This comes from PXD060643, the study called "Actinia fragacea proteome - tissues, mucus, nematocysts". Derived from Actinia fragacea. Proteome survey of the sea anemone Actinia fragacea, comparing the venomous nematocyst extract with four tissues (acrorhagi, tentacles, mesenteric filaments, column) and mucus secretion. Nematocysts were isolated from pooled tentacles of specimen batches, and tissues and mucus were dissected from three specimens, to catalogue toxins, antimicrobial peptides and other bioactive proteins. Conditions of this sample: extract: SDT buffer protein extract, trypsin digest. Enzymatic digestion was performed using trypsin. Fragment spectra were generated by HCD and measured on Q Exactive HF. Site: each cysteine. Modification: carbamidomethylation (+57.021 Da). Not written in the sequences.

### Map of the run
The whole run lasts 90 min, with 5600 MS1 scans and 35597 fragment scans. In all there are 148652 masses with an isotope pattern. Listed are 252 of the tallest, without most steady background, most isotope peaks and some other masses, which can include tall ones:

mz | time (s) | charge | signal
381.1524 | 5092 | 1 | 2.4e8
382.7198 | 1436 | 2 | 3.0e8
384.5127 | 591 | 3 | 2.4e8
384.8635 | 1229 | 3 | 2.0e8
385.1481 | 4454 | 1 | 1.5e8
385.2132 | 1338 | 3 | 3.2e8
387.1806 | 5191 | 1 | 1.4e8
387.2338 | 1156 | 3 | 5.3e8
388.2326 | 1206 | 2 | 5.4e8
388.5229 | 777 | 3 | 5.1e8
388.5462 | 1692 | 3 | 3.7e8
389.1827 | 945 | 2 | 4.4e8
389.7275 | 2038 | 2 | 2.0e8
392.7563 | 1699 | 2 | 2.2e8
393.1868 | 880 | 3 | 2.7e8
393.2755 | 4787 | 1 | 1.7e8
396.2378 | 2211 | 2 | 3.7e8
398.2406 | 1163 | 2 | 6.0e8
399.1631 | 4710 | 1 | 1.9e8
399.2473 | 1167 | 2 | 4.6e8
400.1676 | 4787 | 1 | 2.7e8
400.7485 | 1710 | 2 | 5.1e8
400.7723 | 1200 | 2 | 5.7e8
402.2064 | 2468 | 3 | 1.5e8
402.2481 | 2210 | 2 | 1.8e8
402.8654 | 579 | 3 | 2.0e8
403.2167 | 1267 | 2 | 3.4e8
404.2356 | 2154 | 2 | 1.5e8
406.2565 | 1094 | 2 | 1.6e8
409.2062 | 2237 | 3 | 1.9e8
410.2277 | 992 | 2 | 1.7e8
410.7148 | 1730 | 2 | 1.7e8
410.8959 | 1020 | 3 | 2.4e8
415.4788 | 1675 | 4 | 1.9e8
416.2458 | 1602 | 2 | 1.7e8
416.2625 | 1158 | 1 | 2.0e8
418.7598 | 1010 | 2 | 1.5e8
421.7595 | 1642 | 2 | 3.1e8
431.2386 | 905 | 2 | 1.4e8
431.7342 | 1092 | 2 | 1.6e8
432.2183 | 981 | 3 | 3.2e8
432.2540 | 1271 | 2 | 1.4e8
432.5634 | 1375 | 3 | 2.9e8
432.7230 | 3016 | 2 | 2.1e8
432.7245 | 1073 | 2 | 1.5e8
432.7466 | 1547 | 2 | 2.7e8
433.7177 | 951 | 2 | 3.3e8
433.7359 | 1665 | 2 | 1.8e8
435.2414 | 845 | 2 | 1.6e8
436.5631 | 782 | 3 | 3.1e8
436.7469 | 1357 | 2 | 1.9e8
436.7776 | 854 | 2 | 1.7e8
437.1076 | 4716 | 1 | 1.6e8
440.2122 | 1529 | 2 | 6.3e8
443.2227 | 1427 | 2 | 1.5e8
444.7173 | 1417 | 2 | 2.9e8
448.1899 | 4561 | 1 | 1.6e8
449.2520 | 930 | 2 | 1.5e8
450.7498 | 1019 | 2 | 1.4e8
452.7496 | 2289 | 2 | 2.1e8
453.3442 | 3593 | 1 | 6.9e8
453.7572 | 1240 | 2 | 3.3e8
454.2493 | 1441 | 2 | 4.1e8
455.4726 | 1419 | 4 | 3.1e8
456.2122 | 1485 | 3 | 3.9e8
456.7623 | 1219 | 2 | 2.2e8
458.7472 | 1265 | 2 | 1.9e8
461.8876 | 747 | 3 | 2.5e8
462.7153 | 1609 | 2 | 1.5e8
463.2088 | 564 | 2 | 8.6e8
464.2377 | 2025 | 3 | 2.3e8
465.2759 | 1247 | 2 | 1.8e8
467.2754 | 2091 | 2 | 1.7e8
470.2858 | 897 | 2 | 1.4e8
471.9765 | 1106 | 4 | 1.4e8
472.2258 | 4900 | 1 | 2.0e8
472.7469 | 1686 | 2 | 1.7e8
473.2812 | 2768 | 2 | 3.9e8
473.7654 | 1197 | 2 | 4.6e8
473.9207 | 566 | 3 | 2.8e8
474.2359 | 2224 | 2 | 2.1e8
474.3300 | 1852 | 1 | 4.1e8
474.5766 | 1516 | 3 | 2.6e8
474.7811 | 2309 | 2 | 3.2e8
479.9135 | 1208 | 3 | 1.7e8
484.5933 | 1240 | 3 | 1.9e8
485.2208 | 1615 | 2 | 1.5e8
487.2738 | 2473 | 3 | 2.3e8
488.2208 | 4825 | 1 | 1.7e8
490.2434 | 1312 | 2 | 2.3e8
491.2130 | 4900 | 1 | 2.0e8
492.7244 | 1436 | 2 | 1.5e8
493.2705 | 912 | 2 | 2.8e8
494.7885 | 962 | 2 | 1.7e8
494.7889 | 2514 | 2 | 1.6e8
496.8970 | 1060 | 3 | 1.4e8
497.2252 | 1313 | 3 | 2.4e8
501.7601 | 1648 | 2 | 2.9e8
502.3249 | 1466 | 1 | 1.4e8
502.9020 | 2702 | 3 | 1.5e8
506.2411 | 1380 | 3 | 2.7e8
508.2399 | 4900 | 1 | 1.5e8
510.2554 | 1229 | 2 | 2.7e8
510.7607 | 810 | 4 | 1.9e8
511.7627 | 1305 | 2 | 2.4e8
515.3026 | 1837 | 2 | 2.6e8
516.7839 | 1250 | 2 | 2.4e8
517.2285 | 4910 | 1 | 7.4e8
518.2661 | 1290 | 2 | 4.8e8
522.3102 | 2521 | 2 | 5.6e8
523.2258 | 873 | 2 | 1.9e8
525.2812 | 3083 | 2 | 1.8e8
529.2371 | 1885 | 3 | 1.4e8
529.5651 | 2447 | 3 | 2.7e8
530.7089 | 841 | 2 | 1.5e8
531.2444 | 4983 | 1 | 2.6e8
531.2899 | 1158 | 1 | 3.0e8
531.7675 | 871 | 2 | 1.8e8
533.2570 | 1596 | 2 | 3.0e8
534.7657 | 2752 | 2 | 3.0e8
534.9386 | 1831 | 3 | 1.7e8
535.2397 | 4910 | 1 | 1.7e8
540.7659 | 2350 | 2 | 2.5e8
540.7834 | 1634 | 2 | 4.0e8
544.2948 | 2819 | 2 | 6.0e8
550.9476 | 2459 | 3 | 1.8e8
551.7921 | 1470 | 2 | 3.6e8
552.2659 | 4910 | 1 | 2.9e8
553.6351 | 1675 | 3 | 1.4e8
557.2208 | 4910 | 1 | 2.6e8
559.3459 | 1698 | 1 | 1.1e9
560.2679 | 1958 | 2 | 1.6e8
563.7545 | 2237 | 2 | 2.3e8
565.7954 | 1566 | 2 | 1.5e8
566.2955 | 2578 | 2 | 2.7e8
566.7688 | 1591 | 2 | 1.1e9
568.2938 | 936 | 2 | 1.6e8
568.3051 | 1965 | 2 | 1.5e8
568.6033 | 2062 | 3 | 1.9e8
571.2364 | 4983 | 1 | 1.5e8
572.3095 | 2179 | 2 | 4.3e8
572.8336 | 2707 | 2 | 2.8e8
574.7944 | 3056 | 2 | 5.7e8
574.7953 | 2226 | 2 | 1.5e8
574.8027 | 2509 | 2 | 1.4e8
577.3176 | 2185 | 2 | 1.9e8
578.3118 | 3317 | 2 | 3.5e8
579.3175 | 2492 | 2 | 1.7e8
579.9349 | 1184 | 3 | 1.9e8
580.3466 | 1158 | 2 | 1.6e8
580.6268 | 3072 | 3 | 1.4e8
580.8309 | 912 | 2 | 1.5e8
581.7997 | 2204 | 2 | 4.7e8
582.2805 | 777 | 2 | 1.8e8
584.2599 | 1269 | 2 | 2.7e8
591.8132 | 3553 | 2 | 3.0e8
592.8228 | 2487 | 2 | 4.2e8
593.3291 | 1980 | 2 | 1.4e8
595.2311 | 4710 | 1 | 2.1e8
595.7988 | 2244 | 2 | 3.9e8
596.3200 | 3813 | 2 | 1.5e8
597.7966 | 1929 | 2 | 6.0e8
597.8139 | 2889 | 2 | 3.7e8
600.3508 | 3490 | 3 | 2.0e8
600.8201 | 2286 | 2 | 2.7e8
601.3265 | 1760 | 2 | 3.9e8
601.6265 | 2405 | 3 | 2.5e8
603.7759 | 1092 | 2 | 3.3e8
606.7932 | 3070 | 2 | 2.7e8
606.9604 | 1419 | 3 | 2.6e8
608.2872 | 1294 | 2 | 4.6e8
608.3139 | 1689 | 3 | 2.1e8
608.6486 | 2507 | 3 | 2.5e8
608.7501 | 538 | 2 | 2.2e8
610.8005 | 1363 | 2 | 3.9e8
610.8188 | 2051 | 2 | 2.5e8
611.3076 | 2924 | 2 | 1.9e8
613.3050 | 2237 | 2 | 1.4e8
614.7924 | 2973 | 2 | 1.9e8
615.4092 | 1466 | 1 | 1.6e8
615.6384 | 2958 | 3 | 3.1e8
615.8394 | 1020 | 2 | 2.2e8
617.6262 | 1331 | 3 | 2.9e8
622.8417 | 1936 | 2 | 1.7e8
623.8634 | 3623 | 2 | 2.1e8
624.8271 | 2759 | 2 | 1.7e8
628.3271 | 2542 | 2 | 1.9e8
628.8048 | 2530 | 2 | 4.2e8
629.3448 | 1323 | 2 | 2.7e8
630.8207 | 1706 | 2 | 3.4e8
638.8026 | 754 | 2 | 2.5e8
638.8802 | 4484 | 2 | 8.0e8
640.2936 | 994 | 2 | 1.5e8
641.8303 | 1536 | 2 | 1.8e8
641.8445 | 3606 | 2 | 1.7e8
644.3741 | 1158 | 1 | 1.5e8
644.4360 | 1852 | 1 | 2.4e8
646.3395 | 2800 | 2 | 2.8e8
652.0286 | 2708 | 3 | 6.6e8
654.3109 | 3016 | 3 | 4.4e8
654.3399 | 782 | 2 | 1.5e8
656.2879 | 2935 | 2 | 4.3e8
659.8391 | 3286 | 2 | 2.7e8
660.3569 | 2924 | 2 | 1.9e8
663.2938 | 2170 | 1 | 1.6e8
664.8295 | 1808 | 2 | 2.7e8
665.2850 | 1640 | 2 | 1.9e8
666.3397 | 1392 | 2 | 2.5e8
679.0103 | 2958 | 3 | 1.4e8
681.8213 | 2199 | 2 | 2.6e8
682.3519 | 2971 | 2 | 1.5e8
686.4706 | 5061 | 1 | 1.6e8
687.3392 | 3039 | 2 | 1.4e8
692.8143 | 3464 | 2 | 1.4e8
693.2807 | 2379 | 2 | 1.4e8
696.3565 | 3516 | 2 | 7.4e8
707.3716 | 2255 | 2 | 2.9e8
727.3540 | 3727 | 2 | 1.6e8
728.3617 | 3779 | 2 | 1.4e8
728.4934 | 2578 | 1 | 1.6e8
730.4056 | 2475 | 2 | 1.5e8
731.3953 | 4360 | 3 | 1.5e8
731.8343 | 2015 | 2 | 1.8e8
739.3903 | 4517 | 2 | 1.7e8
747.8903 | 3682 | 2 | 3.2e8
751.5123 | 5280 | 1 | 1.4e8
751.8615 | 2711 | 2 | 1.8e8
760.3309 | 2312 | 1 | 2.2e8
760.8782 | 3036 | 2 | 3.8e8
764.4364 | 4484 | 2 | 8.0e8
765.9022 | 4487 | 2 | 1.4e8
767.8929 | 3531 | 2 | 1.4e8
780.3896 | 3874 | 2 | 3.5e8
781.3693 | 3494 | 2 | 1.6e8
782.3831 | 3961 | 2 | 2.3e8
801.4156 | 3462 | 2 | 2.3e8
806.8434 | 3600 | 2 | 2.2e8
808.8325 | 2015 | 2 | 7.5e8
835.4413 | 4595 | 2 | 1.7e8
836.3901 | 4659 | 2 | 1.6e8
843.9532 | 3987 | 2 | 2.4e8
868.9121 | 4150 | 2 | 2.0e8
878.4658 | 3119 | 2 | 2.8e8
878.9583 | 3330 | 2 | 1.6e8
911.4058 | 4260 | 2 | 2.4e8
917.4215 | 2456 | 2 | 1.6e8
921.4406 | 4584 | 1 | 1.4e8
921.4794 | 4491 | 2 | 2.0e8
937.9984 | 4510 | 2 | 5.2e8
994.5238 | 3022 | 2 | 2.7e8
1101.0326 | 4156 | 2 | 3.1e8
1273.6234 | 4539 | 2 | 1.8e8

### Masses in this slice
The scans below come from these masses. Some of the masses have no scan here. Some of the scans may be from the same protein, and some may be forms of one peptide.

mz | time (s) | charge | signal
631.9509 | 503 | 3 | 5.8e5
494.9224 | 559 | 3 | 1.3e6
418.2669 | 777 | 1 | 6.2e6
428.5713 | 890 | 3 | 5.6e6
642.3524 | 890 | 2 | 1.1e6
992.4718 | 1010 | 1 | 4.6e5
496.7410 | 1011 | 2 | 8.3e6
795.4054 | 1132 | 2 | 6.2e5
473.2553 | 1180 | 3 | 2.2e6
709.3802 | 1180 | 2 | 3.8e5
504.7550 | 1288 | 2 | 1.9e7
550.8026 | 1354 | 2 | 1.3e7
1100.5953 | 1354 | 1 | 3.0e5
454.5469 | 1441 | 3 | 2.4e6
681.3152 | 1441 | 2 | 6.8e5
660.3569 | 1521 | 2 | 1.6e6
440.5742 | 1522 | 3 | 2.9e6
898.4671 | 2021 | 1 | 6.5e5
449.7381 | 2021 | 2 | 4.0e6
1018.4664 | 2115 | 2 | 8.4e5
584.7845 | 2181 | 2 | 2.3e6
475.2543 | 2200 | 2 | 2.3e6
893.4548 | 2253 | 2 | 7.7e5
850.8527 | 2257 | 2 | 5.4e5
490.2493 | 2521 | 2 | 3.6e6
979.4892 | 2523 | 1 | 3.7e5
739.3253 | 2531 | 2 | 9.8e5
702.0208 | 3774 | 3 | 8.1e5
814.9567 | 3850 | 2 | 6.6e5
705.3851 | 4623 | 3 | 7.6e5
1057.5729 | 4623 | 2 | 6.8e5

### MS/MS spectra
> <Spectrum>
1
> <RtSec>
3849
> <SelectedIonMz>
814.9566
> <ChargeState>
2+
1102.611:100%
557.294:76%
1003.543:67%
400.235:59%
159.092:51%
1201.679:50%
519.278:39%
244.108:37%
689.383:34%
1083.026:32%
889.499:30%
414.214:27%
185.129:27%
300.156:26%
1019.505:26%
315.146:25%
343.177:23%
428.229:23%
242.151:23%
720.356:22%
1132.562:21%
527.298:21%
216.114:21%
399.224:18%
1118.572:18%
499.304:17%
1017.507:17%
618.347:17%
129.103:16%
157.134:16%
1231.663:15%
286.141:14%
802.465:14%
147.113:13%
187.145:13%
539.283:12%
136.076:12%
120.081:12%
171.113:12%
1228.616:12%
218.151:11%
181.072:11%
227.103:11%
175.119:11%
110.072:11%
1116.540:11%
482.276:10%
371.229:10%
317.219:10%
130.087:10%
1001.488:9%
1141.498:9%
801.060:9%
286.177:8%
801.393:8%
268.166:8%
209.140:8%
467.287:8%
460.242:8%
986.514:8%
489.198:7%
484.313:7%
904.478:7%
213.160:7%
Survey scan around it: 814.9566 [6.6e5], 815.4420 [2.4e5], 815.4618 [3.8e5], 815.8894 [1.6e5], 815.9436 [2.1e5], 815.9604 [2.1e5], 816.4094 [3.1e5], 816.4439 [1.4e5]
What each peak is:
mz,ion
147.113,y1
218.151,y2
317.219,y3
519.278,y5
618.347,y6
689.383,y7
802.465,y8
889.499,y9
1003.543,y10
1102.611,y11
1201.679,y12
185.129,b2
242.151,b3
428.229,b4
527.298,b5
129.103,y1-H2O
130.087,y1-NH3
986.514,y10-NH3
157.134,a2
400.235,a4
499.304,a5
171.113,int AV
216.114,int GW-CO
244.108,int GW
286.141,int DVA
315.146,int AGW
343.177,int GWV
371.229,int SIAV
414.214,int AGWV
159.092,W immonium
Match: LAGWVVNSIAVSDVAK
Estimated confidence: 99%
Not ruled out: none found
Source protein: Protein HTATIP2 (LOC116294706, A0A6P8HP99, Actinia tenebrosa)

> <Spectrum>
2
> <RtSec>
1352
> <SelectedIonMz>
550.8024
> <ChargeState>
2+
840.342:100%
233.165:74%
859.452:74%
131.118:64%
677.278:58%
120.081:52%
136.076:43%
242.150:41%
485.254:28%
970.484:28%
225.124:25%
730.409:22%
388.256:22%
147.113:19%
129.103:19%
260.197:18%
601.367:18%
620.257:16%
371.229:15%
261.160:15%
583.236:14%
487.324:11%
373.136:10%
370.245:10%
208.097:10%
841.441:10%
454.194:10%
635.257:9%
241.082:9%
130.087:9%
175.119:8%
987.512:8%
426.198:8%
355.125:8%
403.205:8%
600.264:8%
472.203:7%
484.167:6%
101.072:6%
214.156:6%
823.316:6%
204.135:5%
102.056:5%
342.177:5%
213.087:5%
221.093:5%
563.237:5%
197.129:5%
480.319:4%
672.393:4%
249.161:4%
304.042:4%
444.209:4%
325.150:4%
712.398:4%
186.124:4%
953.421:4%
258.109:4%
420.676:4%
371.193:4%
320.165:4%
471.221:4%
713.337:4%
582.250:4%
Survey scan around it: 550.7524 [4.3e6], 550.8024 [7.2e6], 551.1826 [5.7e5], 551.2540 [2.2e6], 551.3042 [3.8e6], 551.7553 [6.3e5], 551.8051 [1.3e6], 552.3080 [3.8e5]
What each peak is:
mz,ion
147.113,y1
260.197,y2
388.256,y3
487.324,y4
601.367,y5
730.409,y6
859.452,y7
987.512,y8
242.150,b2
371.193,b3
129.103,y1-H2O
130.087,y1-NH3
370.245,y3-H2O
371.229,y3-NH3
712.398,y6-H2O
841.441,y7-H2O
970.484,y8-NH3
485.254,y8-H2O++
225.124,b2-NH3
214.156,a2
342.177,int NVQ
355.125,int EEN-H2O
373.136,int EEN
471.221,int ENVQ
472.203,int EENV
101.072,Q immonium
102.056,E immonium
Match: LQEENVQLK
Estimated confidence: 99%
Not ruled out: none found
Source protein: Ribosome-binding protein 1-like (LOC116301044, A0A6P8IH09, Actinia tenebrosa)
Further peaks fit a co-eluting peptide: FIYGGCGGNR, 2+, precursor 550.75. Ions: y1 175.119, b2 261.160, y4 403.205, y5 563.237, y6 620.257, y7 677.278, y8 840.342, y9 953.421

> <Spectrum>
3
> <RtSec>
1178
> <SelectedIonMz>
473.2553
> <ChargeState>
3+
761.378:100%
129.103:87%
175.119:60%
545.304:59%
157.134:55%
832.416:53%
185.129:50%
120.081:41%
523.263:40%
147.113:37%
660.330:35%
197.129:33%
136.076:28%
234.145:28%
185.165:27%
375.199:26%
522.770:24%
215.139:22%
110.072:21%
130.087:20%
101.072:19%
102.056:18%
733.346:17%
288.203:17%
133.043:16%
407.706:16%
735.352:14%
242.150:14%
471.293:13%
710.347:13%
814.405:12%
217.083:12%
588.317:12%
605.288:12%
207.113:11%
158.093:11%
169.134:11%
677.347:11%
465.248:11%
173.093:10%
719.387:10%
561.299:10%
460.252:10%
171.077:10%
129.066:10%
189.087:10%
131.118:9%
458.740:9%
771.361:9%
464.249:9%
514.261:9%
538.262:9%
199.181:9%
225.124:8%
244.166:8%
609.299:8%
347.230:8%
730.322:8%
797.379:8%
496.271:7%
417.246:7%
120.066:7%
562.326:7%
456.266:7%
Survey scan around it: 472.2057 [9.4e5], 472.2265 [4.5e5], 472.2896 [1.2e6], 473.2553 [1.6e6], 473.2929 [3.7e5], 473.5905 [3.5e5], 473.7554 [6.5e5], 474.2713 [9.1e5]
What each peak is:
mz,ion
147.113,y1
234.145,y2
347.230,y3
562.326,y5
677.347,y6
588.317,y10++
129.103,y1-H2O
130.087,y1-NH3
458.740,y8-H2O++
522.770,y9-H2O++
523.263,y9-NH3++
225.124,b2-H2O
102.056,a1
215.139,a2
101.072,Q immonium
Match: ELLQEKDSQISK
Estimated confidence: 99%
Not ruled out: none found
Source protein: Ribosome-binding protein 1-like (LOC116301044, A0A6P8IH09, Actinia tenebrosa)

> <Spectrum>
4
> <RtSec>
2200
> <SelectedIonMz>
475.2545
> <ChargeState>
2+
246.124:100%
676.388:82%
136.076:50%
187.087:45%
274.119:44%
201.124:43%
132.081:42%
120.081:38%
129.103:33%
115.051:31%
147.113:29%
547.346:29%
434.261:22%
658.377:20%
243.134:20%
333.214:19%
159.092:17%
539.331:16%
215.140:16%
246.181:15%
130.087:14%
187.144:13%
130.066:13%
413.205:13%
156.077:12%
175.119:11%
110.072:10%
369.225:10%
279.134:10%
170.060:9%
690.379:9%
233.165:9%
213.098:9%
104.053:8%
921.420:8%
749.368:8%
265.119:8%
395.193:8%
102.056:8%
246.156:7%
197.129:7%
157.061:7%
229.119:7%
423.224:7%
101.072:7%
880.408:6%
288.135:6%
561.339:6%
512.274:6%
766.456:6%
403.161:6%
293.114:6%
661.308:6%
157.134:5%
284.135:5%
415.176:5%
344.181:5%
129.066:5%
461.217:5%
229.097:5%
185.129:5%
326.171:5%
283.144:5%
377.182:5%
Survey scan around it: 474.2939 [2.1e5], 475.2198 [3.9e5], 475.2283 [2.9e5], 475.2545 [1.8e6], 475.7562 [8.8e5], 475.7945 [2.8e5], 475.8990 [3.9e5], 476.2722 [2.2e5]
What each peak is:
mz,ion
147.113,y1
246.181,y2
333.214,y3
434.261,y4
547.346,y5
676.388,y6
274.119,b2
403.161,b3
129.103,y1-H2O
130.087,y1-NH3
658.377,y6-H2O
423.224,y7-NH3++
246.124,a2
326.171,int ELT-H2O
344.181,int ELT
102.056,E immonium
159.092,W immonium
Match: SWELTSVK
Estimated confidence: 99%
Not ruled out: none found
Source protein: Sorting nexin-30-like (LOC116300180, A0A6P8IBU1, Actinia tenebrosa)

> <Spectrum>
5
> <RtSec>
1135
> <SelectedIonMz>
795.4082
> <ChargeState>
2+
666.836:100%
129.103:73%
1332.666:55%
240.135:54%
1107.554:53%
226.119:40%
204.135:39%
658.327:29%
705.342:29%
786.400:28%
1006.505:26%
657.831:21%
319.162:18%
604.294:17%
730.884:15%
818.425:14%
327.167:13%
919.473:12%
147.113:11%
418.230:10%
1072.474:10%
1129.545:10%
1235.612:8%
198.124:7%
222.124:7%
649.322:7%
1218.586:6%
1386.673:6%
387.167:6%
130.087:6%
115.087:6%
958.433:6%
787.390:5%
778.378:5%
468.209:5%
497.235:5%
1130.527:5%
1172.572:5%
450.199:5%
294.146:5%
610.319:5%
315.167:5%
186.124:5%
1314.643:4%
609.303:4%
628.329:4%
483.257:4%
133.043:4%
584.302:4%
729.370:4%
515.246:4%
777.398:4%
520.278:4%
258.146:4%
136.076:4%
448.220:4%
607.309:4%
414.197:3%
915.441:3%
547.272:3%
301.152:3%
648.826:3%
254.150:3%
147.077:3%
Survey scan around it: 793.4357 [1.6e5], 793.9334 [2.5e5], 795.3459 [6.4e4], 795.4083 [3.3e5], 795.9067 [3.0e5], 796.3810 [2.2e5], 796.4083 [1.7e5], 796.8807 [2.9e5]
What each peak is:
mz,ion
147.113,y1
204.135,y2
319.162,y3
418.230,y4
547.272,y5
604.294,y6
705.342,y7
818.425,y8
919.473,y9
1006.505,y10
1107.554,y11
1235.612,y12
1332.666,y13
666.836,y13++
730.884,y14++
258.146,b2
483.257,b4
584.302,b5
1172.572,b11
1386.673,b13
129.103,y1-H2O
130.087,y1-NH3
186.124,y2-H2O
301.152,y3-H2O
1218.586,y12-NH3
609.303,y12-H2O++
1314.643,y13-H2O
657.831,y13-H2O++
658.327,y13-NH3++
240.135,b2-H2O
786.400,parent-H2O++
198.124,int PQ-CO
226.119,int PQ
327.167,int PQT
414.197,int PQTS
515.246,int PQTST
628.329,int PQTSTI
Match: EKPQTSTITGEVN[Deamidated]GK
Estimated confidence: 99%
Not ruled out: none found
Source protein: Ribosome-binding protein 1-like (LOC116301044, A0A6P8IH09, Actinia tenebrosa)

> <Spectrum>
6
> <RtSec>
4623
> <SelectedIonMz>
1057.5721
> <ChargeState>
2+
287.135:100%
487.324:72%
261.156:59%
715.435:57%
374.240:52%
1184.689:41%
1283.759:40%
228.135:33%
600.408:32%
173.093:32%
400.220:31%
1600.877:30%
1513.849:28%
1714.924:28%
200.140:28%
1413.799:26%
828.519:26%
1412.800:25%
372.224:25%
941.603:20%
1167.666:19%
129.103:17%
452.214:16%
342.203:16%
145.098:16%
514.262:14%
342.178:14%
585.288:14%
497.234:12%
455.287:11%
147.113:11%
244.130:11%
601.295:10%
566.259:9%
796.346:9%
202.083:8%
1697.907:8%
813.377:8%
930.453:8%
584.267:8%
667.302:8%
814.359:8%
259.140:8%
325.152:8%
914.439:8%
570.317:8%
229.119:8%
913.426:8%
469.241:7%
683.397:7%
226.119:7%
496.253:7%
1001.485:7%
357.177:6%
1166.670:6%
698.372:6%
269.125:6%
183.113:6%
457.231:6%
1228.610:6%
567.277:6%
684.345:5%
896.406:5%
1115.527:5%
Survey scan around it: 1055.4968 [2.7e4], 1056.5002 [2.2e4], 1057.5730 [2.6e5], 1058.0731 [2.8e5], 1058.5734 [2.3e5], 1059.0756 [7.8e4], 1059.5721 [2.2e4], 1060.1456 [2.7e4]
What each peak is:
mz,ion
147.113,y1
261.156,y2
374.240,y3
487.324,y4
600.408,y5
715.435,y6
828.519,y7
941.603,y8
1184.689,y10
1283.759,y11
1412.800,y12
1513.849,y13
1600.877,y14
1714.924,y15
173.093,b2
287.135,b3
400.220,b4
514.262,b5
601.295,b6
930.453,b9
129.103,y1-H2O
244.130,y2-NH3
1166.670,y10-H2O
1167.666,y10-NH3
1697.907,y15-NH3
269.125,b3-H2O
496.253,b5-H2O
497.234,b5-NH3
584.267,b6-NH3
813.377,b8-H2O
814.359,b8-NH3
913.426,b9-NH3
145.098,a2
259.140,a3
372.224,a4
200.140,int NL-CO
202.083,int NS
228.135,int NL
229.119,int EV
342.178,int NLN
342.203,int DLI
357.177,int EVQ
455.287,int LIDI
457.231,int DLID
1413.799,y12 isotope
Match: TANLNSTEVQDLIDILLNK
Estimated confidence: 99%
Not ruled out: none found
Source protein: Ribosome-binding protein 1-like (LOC116301044, A0A6P8IH09, Actinia tenebrosa)

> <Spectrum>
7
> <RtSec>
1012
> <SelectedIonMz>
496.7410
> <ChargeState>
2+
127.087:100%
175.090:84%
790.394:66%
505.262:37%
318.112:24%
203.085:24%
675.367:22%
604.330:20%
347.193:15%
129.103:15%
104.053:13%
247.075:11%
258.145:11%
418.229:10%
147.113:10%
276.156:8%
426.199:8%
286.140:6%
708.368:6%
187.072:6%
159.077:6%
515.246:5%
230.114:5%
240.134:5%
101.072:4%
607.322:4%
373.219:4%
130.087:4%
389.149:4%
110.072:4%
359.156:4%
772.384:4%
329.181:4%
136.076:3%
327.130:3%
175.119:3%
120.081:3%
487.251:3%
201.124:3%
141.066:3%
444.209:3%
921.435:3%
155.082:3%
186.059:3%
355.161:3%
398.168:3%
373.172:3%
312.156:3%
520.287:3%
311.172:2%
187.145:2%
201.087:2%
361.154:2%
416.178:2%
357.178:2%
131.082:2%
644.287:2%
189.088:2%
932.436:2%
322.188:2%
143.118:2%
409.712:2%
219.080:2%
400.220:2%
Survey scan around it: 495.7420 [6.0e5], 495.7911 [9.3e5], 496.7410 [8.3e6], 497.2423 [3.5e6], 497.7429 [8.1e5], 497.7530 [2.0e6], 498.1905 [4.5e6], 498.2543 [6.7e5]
What each peak is:
mz,ion
147.113,y1
276.156,y2
347.193,y3
418.229,y4
505.262,y5
604.330,y6
675.367,y7
790.394,y8
921.435,y9
203.085,b2
318.112,b3
389.149,b4
129.103,y1-H2O
130.087,y1-NH3
258.145,y2-H2O
329.181,y3-H2O
400.220,y4-H2O
487.251,y5-H2O
772.384,y8-H2O
175.090,a2
361.154,a4
131.082,int SA-CO
141.066,int SA-H2O
159.077,int SA
187.072,int DA
201.087,int AE
219.080,int MD-CO
230.114,int SAA
247.075,int MD
286.140,int DAV
359.156,int SAAE
373.172,int DAVS
104.053,M immonium
Match: AMDAVSAAEK
Estimated confidence: 99%
Not ruled out: none found
Source protein: Ribosome-binding protein 1-like (LOC116301044, A0A6P8IH09, Actinia tenebrosa)

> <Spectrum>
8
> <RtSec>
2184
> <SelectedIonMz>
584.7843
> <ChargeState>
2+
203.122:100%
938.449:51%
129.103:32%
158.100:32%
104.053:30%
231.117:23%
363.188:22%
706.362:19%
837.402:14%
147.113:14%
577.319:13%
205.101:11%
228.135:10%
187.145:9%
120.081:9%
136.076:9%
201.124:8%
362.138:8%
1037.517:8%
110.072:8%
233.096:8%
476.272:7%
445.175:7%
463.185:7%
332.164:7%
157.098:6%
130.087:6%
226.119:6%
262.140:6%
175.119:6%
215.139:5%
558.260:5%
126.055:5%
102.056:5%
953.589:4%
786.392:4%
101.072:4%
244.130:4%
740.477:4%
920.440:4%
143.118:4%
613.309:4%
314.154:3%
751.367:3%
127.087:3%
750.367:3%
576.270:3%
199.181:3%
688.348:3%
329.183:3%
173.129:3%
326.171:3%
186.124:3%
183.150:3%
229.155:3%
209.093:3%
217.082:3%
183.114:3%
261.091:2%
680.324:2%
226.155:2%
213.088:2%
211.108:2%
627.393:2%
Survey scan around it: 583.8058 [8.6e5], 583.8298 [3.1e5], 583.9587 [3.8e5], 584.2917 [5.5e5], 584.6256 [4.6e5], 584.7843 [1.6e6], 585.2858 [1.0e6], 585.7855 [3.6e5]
What each peak is:
mz,ion
147.113,y1
262.140,y2
363.188,y3
476.272,y4
577.319,y5
706.362,y6
837.402,y7
938.449,y8
1037.517,y9
231.117,b2
332.164,b3
129.103,y1-H2O
130.087,y1-NH3
244.130,y2-H2O
688.348,y6-H2O
920.440,y8-H2O
314.154,b3-H2O
203.122,a2
576.270,parent-NH3++
173.129,int VT-CO
183.114,int VT-H2O
187.145,int TI-CO
201.124,int VT
205.101,int TM-CO
215.139,int TI
217.082,int TD
233.096,int TM
261.091,int ME
362.138,int TME
463.185,int TMET
102.056,E immonium
104.053,M immonium
Match: MVTMETITDK
Estimated confidence: 99%
Not ruled out: none found
Source protein: Sorting nexin-30-like (LOC116300180, A0A6P8IBU1, Actinia tenebrosa)

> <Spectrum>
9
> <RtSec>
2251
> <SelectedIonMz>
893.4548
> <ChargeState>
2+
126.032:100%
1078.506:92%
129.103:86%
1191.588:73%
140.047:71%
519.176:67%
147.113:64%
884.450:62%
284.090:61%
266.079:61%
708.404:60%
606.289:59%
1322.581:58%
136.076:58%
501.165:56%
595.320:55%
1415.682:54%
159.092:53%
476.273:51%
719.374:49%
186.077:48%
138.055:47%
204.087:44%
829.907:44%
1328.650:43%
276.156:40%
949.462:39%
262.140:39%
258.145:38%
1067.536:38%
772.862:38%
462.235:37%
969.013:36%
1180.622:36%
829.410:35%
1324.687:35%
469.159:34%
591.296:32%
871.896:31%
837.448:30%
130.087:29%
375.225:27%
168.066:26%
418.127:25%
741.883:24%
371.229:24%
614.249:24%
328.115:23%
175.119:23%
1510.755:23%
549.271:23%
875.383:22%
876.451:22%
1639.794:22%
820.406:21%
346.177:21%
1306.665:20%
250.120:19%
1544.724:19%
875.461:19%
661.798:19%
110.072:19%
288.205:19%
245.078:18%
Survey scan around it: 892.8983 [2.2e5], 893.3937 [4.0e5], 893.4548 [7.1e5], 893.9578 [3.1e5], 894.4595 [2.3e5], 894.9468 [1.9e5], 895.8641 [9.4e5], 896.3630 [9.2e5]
What each peak is:
mz,ion
147.113,y1
276.156,y2
462.235,y3
549.271,y4
606.289,y5
719.374,y6
949.462,y8
1078.506,y9
1191.588,y10
1328.650,y11
1415.682,y12
1544.724,y13
772.862,y13++
829.410,y14++
371.229,b3
595.320,b5
708.404,b6
837.448,b7
1067.536,b9
1180.622,b10
1324.687,b12
1510.755,b13
1639.794,b14
820.406,b14++
129.103,y1-H2O
130.087,y1-NH3
258.145,y2-H2O
1306.665,b12-H2O
884.450,parent-H2O++
110.072,H immonium
159.092,W immonium
829.907,y14++ isotope
Match: KLESHIETEIGSWEK
Estimated confidence: 99%
Not ruled out: none found
Source protein: Ribosome-binding protein 1-like (LOC116301044, A0A6P8IH09, Actinia tenebrosa)

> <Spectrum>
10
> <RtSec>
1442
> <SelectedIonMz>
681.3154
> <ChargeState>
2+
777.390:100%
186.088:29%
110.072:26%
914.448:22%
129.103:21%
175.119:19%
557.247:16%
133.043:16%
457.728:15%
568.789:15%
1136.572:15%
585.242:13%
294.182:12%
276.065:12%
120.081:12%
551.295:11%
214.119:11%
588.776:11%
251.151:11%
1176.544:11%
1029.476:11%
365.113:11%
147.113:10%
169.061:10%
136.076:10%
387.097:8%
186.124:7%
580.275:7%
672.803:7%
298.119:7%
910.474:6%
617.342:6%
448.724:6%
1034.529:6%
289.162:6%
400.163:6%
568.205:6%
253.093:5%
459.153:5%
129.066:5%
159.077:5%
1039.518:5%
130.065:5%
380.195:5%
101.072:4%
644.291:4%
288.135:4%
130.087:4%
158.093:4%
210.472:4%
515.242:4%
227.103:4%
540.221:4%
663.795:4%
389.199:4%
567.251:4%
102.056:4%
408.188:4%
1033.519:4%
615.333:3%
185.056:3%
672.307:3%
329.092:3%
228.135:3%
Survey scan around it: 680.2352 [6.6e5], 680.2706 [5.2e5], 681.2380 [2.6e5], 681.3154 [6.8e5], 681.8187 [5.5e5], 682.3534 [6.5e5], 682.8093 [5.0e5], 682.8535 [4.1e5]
What each peak is:
mz,ion
175.119,y1
551.295,y4
777.390,y6
389.199,y6++
914.448,y7
457.728,y7++
1029.476,y8
515.242,y8++
1176.544,y9
588.776,y9++
186.088,b2
585.242,b5
380.195,y6-H2O++
448.724,y7-H2O++
644.291,y10-NH3++
169.061,b2-NH3
158.093,a2
557.247,a5
672.307,parent-H2O++
672.803,parent-NH3++
186.124,int NV-CO
214.119,int NV
227.103,int PE
253.093,int DH
400.163,int FDH
101.072,Q immonium
102.056,E immonium
110.072,H immonium
120.081,F immonium
136.076,Y immonium
Match: GQFDHPEYNVR
Estimated confidence: 99%
Not ruled out: none found
Source protein: Sorting nexin-30-like (LOC116300180, A0A6P8IBU1, Actinia tenebrosa)

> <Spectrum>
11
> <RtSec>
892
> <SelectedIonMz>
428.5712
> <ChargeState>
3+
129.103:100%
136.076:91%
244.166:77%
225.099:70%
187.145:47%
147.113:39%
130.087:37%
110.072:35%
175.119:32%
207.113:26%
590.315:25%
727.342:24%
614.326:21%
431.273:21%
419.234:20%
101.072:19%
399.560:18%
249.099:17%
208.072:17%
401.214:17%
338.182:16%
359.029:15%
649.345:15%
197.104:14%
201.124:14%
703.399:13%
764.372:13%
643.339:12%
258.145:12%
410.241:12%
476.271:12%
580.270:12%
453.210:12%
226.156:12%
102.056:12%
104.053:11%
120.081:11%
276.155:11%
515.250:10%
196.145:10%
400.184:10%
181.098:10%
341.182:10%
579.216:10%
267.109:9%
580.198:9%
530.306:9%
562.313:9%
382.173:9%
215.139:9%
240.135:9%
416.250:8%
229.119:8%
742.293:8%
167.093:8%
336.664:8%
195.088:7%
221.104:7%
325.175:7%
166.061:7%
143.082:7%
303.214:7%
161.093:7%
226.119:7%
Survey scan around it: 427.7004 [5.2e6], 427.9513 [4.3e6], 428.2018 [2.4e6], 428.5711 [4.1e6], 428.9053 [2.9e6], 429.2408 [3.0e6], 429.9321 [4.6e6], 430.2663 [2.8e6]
What each peak is:
mz,ion
147.113,y1
276.155,y2
476.271,y4
590.315,y5
703.399,y6
416.250,y7++
530.306,y9++
399.560,y10+++
225.099,b2
338.182,b3
453.210,b4
129.103,y1-H2O
130.087,y1-NH3
258.145,y2-H2O
197.104,a2
102.056,E immonium
110.072,H immonium
Match: SHLDKINSLEK
Estimated confidence: 99%
Not ruled out: none found
Source protein: Ribosome-binding protein 1-like (LOC116301044, A0A6P8IH09, Actinia tenebrosa)
Further peaks fit a co-eluting peptide: AYQHESDLDSMQKR, 4+, precursor 427.70. Ions: y1 175.119, y2 303.214, y3 431.273, y4 562.313, y5 649.345, y6 764.372

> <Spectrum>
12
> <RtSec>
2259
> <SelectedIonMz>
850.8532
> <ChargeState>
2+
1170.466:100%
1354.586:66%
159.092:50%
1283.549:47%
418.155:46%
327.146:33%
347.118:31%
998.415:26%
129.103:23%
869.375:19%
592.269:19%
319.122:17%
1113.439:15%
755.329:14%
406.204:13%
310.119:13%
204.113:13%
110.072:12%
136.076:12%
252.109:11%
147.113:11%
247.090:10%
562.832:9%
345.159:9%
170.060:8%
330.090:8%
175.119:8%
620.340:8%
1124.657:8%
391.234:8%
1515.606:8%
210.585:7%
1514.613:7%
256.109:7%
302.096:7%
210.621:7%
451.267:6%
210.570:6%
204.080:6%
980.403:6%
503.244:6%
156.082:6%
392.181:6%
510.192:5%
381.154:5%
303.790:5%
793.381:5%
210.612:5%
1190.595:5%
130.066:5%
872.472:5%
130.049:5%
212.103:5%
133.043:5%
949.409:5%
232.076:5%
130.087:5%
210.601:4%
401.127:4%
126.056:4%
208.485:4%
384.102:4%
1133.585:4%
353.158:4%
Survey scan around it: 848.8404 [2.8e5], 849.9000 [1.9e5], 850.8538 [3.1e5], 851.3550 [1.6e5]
What each peak is:
mz,ion
175.119,y1
406.204,y4
592.269,y6
755.329,y7
869.375,y8
998.415,y9
1113.439,y10
1170.466,y11
1283.549,y12
1354.586,y13
1514.613,y14
347.118,b2
418.155,b3
980.403,y9-H2O
319.122,a2
204.080,int CA-CO
232.076,int CA
302.096,int GDE
345.159,int CAI
133.043,C(cam) immonium
136.076,Y immonium
159.092,W immonium
1515.606,y14 isotope
Match: WCAIGDENYGEGSSR
Estimated confidence: 99%
Not ruled out: none found
Source protein: Aconitate hydratase, mitochondrial (LOC116305965, A0A6P8IWQ4, Actinia tenebrosa)

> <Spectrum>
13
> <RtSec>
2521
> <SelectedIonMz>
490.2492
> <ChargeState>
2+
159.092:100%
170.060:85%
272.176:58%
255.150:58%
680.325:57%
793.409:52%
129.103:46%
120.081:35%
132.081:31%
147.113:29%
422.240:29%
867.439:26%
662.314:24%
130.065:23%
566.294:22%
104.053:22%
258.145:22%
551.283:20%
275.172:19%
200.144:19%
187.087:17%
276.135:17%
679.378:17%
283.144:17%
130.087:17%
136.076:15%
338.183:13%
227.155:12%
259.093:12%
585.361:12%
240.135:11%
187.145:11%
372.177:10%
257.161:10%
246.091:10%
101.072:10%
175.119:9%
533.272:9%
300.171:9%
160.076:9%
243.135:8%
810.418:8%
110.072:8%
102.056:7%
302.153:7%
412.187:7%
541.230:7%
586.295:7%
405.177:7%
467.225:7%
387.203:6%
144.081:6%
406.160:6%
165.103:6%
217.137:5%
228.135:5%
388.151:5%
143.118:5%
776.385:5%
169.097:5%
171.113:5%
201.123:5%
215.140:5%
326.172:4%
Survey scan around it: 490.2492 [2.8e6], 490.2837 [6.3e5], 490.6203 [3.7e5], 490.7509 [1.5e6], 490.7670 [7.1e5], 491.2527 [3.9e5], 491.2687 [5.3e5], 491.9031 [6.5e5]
What each peak is:
mz,ion
147.113,y1
275.172,y2
422.240,y3
551.283,y4
680.325,y5
793.409,y6
300.171,b2
129.103,y1-H2O
130.087,y1-NH3
257.161,y2-H2O
258.145,y2-NH3
533.272,y4-H2O
662.314,y5-H2O
776.385,y6-NH3
272.176,a2
215.140,int LE-CO
243.135,int LE
259.093,int EE
276.135,int FQ
372.177,int LEE
388.151,int EEF-H2O
405.177,int EFQ
406.160,int EEF
101.072,Q immonium
102.056,E immonium
120.081,F immonium
159.092,W immonium
Match: WLEEFQK
Estimated confidence: 99%
Not ruled out: none found
Source protein: Ribosome-binding protein 1-like (LOC116301044, A0A6P8IH09, Actinia tenebrosa)
Further peaks fit a co-eluting peptide: LGMIVEYR, 2+, precursor 490.77. Ions: b2 171.113, y1 175.119, b3 302.153, y2 338.183, y3 467.225, y4 566.294, y5 679.378, y6 810.418, y7 867.439

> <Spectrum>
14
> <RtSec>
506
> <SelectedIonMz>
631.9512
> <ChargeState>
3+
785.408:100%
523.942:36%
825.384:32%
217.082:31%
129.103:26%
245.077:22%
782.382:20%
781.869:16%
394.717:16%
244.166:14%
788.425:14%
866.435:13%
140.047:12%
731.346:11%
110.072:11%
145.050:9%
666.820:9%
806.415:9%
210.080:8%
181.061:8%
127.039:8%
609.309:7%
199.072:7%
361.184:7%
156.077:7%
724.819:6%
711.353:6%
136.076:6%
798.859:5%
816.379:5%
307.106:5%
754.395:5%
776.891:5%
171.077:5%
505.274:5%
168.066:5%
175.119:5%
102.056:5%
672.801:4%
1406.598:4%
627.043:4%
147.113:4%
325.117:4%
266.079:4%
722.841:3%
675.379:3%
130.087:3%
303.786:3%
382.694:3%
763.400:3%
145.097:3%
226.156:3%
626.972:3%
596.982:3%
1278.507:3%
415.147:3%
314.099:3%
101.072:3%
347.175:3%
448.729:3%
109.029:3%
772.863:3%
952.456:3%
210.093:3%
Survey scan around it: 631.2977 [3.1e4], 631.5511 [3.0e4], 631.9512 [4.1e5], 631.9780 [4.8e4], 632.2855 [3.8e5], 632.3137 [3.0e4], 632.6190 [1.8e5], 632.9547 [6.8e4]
What each peak is:
mz,ion
147.113,y1
244.166,y2
609.309,y11++
666.820,y12++
731.346,y13++
781.869,y14++
825.384,y15++
245.077,b2
129.103,y1-H2O
130.087,y1-NH3
226.156,y2-H2O
772.863,y14-H2O++
816.379,y15-H2O++
314.099,b3-H2O
415.147,b4-H2O
217.082,a2
102.056,E immonium
Match: DESTEDSRTEEGGEKPK
Estimated confidence: 90%
Not ruled out: none found
Source protein: Ribosome-binding protein 1-like (LOC116301044, A0A6P8IH09, Actinia tenebrosa)

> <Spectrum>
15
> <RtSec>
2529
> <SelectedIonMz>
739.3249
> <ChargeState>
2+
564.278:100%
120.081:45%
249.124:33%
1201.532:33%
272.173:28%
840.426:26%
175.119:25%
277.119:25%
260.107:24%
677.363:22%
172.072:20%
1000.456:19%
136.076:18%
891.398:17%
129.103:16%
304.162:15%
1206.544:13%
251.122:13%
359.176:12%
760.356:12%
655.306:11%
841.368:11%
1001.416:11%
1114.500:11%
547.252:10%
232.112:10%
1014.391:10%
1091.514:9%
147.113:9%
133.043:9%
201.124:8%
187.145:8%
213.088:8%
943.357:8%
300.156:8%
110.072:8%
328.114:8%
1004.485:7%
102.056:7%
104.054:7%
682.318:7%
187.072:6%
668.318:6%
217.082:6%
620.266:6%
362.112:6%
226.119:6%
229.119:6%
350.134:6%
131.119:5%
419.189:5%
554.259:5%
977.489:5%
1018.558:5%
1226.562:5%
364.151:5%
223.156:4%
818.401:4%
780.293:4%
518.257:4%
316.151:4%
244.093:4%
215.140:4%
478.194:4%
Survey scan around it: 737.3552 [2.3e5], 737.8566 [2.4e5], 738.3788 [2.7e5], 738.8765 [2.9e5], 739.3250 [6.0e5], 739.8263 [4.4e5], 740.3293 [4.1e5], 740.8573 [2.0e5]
What each peak is:
mz,ion
175.119,y1
304.162,y2
564.278,y4
677.363,y5
840.426,y6
1000.456,y7
1114.500,y8
1201.532,y9
277.119,b2
364.151,b3
478.194,b4
547.252,y4-NH3
249.124,a2
217.082,int ES
362.112,int SNC
102.056,E immonium
120.081,F immonium
133.043,C(cam) immonium
136.076,Y immonium
Match: FESNCYIPYER
Estimated confidence: 99%
Not ruled out: none found
Source protein: Aconitate hydratase, mitochondrial (LOC116305965, A0A6P8IWQ4, Actinia tenebrosa)
Further peaks fit a co-eluting peptide: EGYIAYCPCMGR, 2+, precursor 738.81. Ions: b2 187.072, b3 350.134, y5 620.266, y6 780.293, y7 943.357, y8 1014.391

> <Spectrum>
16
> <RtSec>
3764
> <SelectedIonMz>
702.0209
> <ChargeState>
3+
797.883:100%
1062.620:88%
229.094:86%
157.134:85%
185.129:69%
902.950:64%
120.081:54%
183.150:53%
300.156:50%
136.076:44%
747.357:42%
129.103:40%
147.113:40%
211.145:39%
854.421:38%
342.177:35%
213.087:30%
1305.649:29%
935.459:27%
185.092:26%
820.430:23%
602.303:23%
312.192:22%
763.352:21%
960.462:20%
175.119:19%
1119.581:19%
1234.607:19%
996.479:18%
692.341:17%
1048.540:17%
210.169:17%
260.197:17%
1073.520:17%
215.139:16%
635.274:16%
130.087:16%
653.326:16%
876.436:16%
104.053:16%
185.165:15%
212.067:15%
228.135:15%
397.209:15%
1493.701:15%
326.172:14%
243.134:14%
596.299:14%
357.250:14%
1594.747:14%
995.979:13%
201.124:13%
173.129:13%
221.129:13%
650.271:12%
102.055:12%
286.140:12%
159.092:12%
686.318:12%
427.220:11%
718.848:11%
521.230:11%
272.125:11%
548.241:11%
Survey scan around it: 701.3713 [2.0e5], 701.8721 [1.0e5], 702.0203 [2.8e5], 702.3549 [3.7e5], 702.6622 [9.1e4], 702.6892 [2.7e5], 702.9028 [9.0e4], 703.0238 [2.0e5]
What each peak is:
mz,ion
147.113,y1
260.197,y2
692.341,y6
820.430,y7
935.459,y8
1048.540,y9
1119.581,y10
1234.607,y11
1305.649,y12
653.326,y12++
718.848,y13++
1493.701,y14
747.357,y14++
1594.747,y15
797.883,y15++
854.421,y16++
902.950,y17++
602.303,y17+++
960.462,y18++
995.979,y19++
185.129,b2
300.156,b3
397.209,b4
129.103,y1-H2O
130.087,y1-NH3
201.124,y4-NH3++
157.134,a2
183.150,int PL-CO
185.092,int DP-CO
211.145,int PL
213.087,int DP
215.139,int LT
312.192,int PLT
326.172,int DPL
427.220,int DPLT
104.053,M immonium
996.479,y19++ isotope
Match: LADPLTGMADALDKNCSALK
Estimated confidence: 99%
Not ruled out: none found
Source protein: Sorting nexin-30-like (LOC116300180, A0A6P8IBU1, Actinia tenebrosa)

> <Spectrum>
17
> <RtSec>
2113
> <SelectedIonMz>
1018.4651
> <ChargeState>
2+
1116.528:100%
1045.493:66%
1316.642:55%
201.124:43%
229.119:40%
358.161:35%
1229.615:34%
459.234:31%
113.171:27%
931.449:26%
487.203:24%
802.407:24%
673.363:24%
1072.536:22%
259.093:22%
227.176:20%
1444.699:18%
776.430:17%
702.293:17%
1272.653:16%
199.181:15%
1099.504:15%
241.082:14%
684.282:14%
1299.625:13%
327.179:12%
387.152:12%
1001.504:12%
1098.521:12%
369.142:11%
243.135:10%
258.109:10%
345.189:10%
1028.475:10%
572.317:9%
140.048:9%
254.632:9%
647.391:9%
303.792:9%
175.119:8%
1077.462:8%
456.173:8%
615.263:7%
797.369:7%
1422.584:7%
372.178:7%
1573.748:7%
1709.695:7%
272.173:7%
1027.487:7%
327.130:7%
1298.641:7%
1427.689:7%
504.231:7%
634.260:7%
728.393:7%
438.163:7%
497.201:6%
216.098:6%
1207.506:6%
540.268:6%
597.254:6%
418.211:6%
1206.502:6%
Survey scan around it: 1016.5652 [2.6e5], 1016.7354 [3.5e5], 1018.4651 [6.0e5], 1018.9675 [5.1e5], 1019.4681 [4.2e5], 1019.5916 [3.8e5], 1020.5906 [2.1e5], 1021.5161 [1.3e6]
What each peak is:
mz,ion
497.201,y4
634.260,y5
1077.462,y9
1206.502,y10
1422.584,y12
1709.695,y15
227.176,b2
1027.487,b10-H2O
199.181,a2
1207.506,y10 isotope
Match: LLVGTESEESQDLHEDHP selected as M+1
Estimated confidence: 90%
Not ruled out: none found
Source protein: Sorting nexin-30-like (LOC116300180, A0A6P8IBU1, Actinia tenebrosa)

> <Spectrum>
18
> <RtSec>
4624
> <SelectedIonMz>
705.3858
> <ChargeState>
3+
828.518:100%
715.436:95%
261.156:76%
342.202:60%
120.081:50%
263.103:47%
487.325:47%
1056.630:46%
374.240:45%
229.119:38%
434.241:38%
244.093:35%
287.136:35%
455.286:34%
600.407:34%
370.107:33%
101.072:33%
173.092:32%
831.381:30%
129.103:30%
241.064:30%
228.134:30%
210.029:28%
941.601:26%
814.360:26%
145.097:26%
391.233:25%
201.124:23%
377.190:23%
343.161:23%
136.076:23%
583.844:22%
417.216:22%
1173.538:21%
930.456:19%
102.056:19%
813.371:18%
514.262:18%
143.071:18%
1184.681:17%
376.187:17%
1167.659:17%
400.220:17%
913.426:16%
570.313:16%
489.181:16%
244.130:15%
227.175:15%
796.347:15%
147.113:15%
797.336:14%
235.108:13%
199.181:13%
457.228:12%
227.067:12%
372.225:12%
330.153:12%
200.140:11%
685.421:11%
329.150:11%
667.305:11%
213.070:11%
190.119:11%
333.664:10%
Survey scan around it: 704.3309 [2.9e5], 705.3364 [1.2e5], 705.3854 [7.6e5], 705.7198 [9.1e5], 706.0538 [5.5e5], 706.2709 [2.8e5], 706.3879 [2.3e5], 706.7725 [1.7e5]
The same neutral mass as scan 6, at another charge and at about the same time. Recurring here: that scan's y2, y3, y4, y5, y6, y7, y8 and y10.
What each peak is:
mz,ion
147.113,y1
261.156,y2
374.240,y3
487.325,y4
600.407,y5
715.436,y6
828.518,y7
941.601,y8
1056.630,y9
1184.681,y10
173.092,b2
287.136,b3
400.220,b4
514.262,b5
831.381,b8
930.456,b9
1173.538,b11
129.103,y1-H2O
244.130,y2-NH3
1167.659,y10-NH3
583.844,y10-H2O++
813.371,b8-H2O
814.360,b8-NH3
913.426,b9-NH3
145.097,a2
372.225,a4
199.181,int LI-CO
200.140,int NL-CO
201.124,int EV-CO
227.175,int LI
228.134,int NL
229.119,int EV
244.093,int QD
342.202,int DLI
343.161,int VQD
455.286,int LIDI
457.228,int DLID
101.072,Q immonium
102.056,E immonium
Match: TANLNSTEVQDLIDILLNK
Estimated confidence: 99%
Not ruled out: none found
Source protein: Ribosome-binding protein 1-like (LOC116301044, A0A6P8IH09, Actinia tenebrosa)

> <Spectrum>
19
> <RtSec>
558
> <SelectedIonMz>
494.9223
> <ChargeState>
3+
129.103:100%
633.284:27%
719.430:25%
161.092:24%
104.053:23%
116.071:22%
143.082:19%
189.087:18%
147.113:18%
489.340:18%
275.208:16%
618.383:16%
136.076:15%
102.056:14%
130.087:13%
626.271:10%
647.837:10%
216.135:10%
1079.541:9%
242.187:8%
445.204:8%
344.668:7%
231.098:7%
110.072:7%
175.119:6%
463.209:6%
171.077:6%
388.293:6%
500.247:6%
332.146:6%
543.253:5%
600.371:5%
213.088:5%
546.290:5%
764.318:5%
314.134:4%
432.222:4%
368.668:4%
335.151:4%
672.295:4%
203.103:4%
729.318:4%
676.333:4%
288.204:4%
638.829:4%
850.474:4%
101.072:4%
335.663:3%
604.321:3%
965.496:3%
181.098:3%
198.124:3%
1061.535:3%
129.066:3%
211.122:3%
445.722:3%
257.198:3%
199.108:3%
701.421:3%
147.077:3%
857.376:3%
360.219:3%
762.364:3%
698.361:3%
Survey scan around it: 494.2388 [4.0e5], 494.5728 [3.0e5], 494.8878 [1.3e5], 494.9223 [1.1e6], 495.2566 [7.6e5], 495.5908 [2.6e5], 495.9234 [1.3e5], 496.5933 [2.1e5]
What each peak is:
mz,ion
147.113,y1
275.208,y2
388.293,y3
489.340,y4
618.383,y5
719.430,y6
360.219,y6++
850.474,y7
965.496,y8
1079.541,y9
604.321,y10++
647.837,y11++
698.361,y12++
189.087,b2
633.284,b6
764.318,b7
129.103,y1-H2O
130.087,y1-NH3
257.198,y2-H2O
600.371,y5-H2O
701.421,y6-H2O
1061.535,y9-H2O
638.829,y11-H2O++
171.077,b2-H2O
500.247,b5-H2O
161.092,a2
198.124,int SK-H2O
203.103,int TE-CO
213.088,int TE-H2O
216.135,int SK
231.098,int TE
242.187,int LK
314.134,int TET-H2O
332.146,int TET
445.204,int SKND
102.056,E immonium
104.053,M immonium
Match: STSKNDMTETLKK
Estimated confidence: 99%
Not ruled out: none found
Source protein: Ribosome-binding protein 1-like (LOC116301044, A0A6P8IH09, Actinia tenebrosa)

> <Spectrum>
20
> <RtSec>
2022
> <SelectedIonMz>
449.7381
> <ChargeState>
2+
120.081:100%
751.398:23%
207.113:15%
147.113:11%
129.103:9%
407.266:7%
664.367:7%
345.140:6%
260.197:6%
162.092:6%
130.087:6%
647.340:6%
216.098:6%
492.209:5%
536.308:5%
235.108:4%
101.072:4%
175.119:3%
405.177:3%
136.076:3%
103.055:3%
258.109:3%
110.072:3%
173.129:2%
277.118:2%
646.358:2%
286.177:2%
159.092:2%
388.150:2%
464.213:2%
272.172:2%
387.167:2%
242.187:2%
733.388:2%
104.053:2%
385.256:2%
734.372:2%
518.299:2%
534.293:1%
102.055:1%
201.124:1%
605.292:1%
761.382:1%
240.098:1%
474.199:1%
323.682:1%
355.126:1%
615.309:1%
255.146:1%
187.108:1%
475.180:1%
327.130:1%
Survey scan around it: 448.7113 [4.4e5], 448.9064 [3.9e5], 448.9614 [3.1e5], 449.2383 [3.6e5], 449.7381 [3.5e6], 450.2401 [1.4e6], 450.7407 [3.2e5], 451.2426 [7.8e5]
What each peak is:
mz,ion
147.113,y1
260.197,y2
407.266,y3
536.308,y4
664.367,y5
751.398,y6
235.108,b2
492.209,b4
129.103,y1-H2O
130.087,y1-NH3
242.187,y2-H2O
518.299,y4-H2O
646.358,y5-H2O
647.340,y5-NH3
323.682,y5-H2O++
733.388,y6-H2O
734.372,y6-NH3
474.199,b4-H2O
475.180,b4-NH3
207.113,a2
464.213,a4
216.098,int SQ
240.098,int QE-H2O
258.109,int QE
277.118,int EF
327.130,int SQE-H2O
345.140,int SQE
387.167,int QEF-H2O
405.177,int QEF
101.072,Q immonium
102.055,E immonium
120.081,F immonium
Match: FSQEFLK
Estimated confidence: 99%
Not ruled out: none found
Source protein: Sorting nexin-30-like (LOC116300180, A0A6P8IBU1, Actinia tenebrosa)

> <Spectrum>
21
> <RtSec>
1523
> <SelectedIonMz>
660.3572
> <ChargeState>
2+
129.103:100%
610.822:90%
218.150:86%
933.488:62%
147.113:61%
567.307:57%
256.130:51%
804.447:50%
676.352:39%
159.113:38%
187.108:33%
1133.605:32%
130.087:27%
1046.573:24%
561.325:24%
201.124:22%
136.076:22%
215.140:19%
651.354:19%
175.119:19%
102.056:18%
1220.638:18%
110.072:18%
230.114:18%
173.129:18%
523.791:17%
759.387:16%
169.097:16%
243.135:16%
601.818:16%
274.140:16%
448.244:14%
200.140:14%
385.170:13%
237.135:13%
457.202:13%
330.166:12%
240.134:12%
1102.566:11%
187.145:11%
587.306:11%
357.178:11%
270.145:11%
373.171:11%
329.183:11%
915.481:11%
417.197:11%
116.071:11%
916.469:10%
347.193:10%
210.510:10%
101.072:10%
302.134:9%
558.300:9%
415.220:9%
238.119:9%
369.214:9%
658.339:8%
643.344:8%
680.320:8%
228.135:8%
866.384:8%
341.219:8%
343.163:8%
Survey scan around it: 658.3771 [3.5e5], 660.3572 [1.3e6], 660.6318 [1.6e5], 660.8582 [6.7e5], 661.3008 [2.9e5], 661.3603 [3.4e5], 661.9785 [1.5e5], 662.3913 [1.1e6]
What each peak is:
mz,ion
147.113,y1
218.150,y2
347.193,y3
448.244,y4
561.325,y5
676.352,y6
804.447,y7
933.488,y8
1046.573,y9
523.791,y9++
1133.605,y10
567.307,y10++
1220.638,y11
610.822,y11++
187.108,b2
274.140,b3
759.387,b7
1102.566,b10
587.306,b11++
129.103,y1-H2O
130.087,y1-NH3
200.140,y2-H2O
201.124,y2-NH3
329.183,y3-H2O
330.166,y3-NH3
658.339,y6-H2O
915.481,y8-H2O
916.469,y8-NH3
558.300,y10-H2O++
601.818,y11-H2O++
169.097,b2-H2O
256.130,b3-H2O
369.214,b4-H2O
159.113,a2
651.354,parent-H2O++
187.145,int LT-CO
215.140,int LT
243.135,int LE
302.134,int TEA
373.171,int EKD
415.220,int LTEA
417.197,int SSLE
102.056,E immonium
Match: VSSLEKDLTEAK
Estimated confidence: 99%
Not ruled out: none found
Source protein: Ribosome-binding protein 1-like (LOC116301044, A0A6P8IH09, Actinia tenebrosa)

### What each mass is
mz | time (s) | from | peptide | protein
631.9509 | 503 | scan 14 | DESTEDSRTEEGGEKPK | Ribosome-binding protein 1-like (A0A6P8IH09)
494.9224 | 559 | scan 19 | STSKNDMTETLKK | Ribosome-binding protein 1-like (A0A6P8IH09)
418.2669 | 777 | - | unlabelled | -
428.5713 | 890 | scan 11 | SHLDKINSLEK | Ribosome-binding protein 1-like (A0A6P8IH09)
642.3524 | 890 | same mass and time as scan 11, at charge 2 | SHLDKINSLEK | Ribosome-binding protein 1-like (A0A6P8IH09)
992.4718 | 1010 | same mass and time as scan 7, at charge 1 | AMDAVSAAEK | Ribosome-binding protein 1-like (A0A6P8IH09)
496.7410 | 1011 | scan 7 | AMDAVSAAEK | Ribosome-binding protein 1-like (A0A6P8IH09)
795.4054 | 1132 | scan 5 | EKPQTSTITGEVN[Deamidated]GK | Ribosome-binding protein 1-like (A0A6P8IH09)
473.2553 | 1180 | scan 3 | ELLQEKDSQISK | Ribosome-binding protein 1-like (A0A6P8IH09)
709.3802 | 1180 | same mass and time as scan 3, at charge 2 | ELLQEKDSQISK | Ribosome-binding protein 1-like (A0A6P8IH09)
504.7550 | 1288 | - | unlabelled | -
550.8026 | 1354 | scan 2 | LQEENVQLK | Ribosome-binding protein 1-like (A0A6P8IH09)
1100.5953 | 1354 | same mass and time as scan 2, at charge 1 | LQEENVQLK | Ribosome-binding protein 1-like (A0A6P8IH09)
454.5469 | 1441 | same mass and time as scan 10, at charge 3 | GQFDHPEYNVR | Sorting nexin-30-like (A0A6P8IBU1)
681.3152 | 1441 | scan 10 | GQFDHPEYNVR | Sorting nexin-30-like (A0A6P8IBU1)
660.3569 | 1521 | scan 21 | VSSLEKDLTEAK | Ribosome-binding protein 1-like (A0A6P8IH09)
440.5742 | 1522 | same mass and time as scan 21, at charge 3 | VSSLEKDLTEAK | Ribosome-binding protein 1-like (A0A6P8IH09)
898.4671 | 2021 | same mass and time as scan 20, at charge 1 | FSQEFLK | Sorting nexin-30-like (A0A6P8IBU1)
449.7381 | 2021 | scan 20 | FSQEFLK | Sorting nexin-30-like (A0A6P8IBU1)
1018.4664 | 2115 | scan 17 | LLVGTESEESQDLHEDHP selected as M+1 | Sorting nexin-30-like (A0A6P8IBU1)
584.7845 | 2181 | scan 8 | MVTMETITDK | Sorting nexin-30-like (A0A6P8IBU1)
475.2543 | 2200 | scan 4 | SWELTSVK | Sorting nexin-30-like (A0A6P8IBU1)
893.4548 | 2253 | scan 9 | KLESHIETEIGSWEK | Ribosome-binding protein 1-like (A0A6P8IH09)
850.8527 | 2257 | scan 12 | WCAIGDENYGEGSSR | Aconitate hydratase, mitochondrial (A0A6P8IWQ4)
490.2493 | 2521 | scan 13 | WLEEFQK | Ribosome-binding protein 1-like (A0A6P8IH09)
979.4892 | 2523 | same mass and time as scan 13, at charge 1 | WLEEFQK | Ribosome-binding protein 1-like (A0A6P8IH09)
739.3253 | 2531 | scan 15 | FESNCYIPYER | Aconitate hydratase, mitochondrial (A0A6P8IWQ4)
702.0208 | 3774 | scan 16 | LADPLTGMADALDKNCSALK | Sorting nexin-30-like (A0A6P8IBU1)
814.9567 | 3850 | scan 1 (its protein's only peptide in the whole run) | LAGWVVNSIAVSDVAK | Protein HTATIP2 (A0A6P8HP99) (rests on one peptide)
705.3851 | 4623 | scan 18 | TANLNSTEVQDLIDILLNK | Ribosome-binding protein 1-like (A0A6P8IH09)
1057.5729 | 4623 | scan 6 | TANLNSTEVQDLIDILLNK | Ribosome-binding protein 1-like (A0A6P8IH09)

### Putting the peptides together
- Scans 2, 3, 5, 6, 7, 9, 11, 13, 14, 18, 19 and 21: 11 peptides of Ribosome-binding protein 1-like (LOC116301044, A0A6P8IH09, Actinia tenebrosa). These scans cover residues 95-111, 210-224, 232-250, 259-271, 369-377, 587-598, 713-722, 772-778, 827-841, 857-868 and 873-883 of its 1109 residues.
- Scans 4, 8, 10, 16, 17 and 20: 6 peptides of Sorting nexin-30-like (LOC116300180, A0A6P8IBU1, Actinia tenebrosa). These scans cover residues 103-113, 151-157, 190-197, 241-250, 279-298 and 451-468 of its 468 residues.
- Scans 12 and 15: 2 peptides of Aconitate hydratase, mitochondrial (LOC116305965, A0A6P8IWQ4, Actinia tenebrosa). These scans cover residues 37-47 and 657-671 of its 778 residues.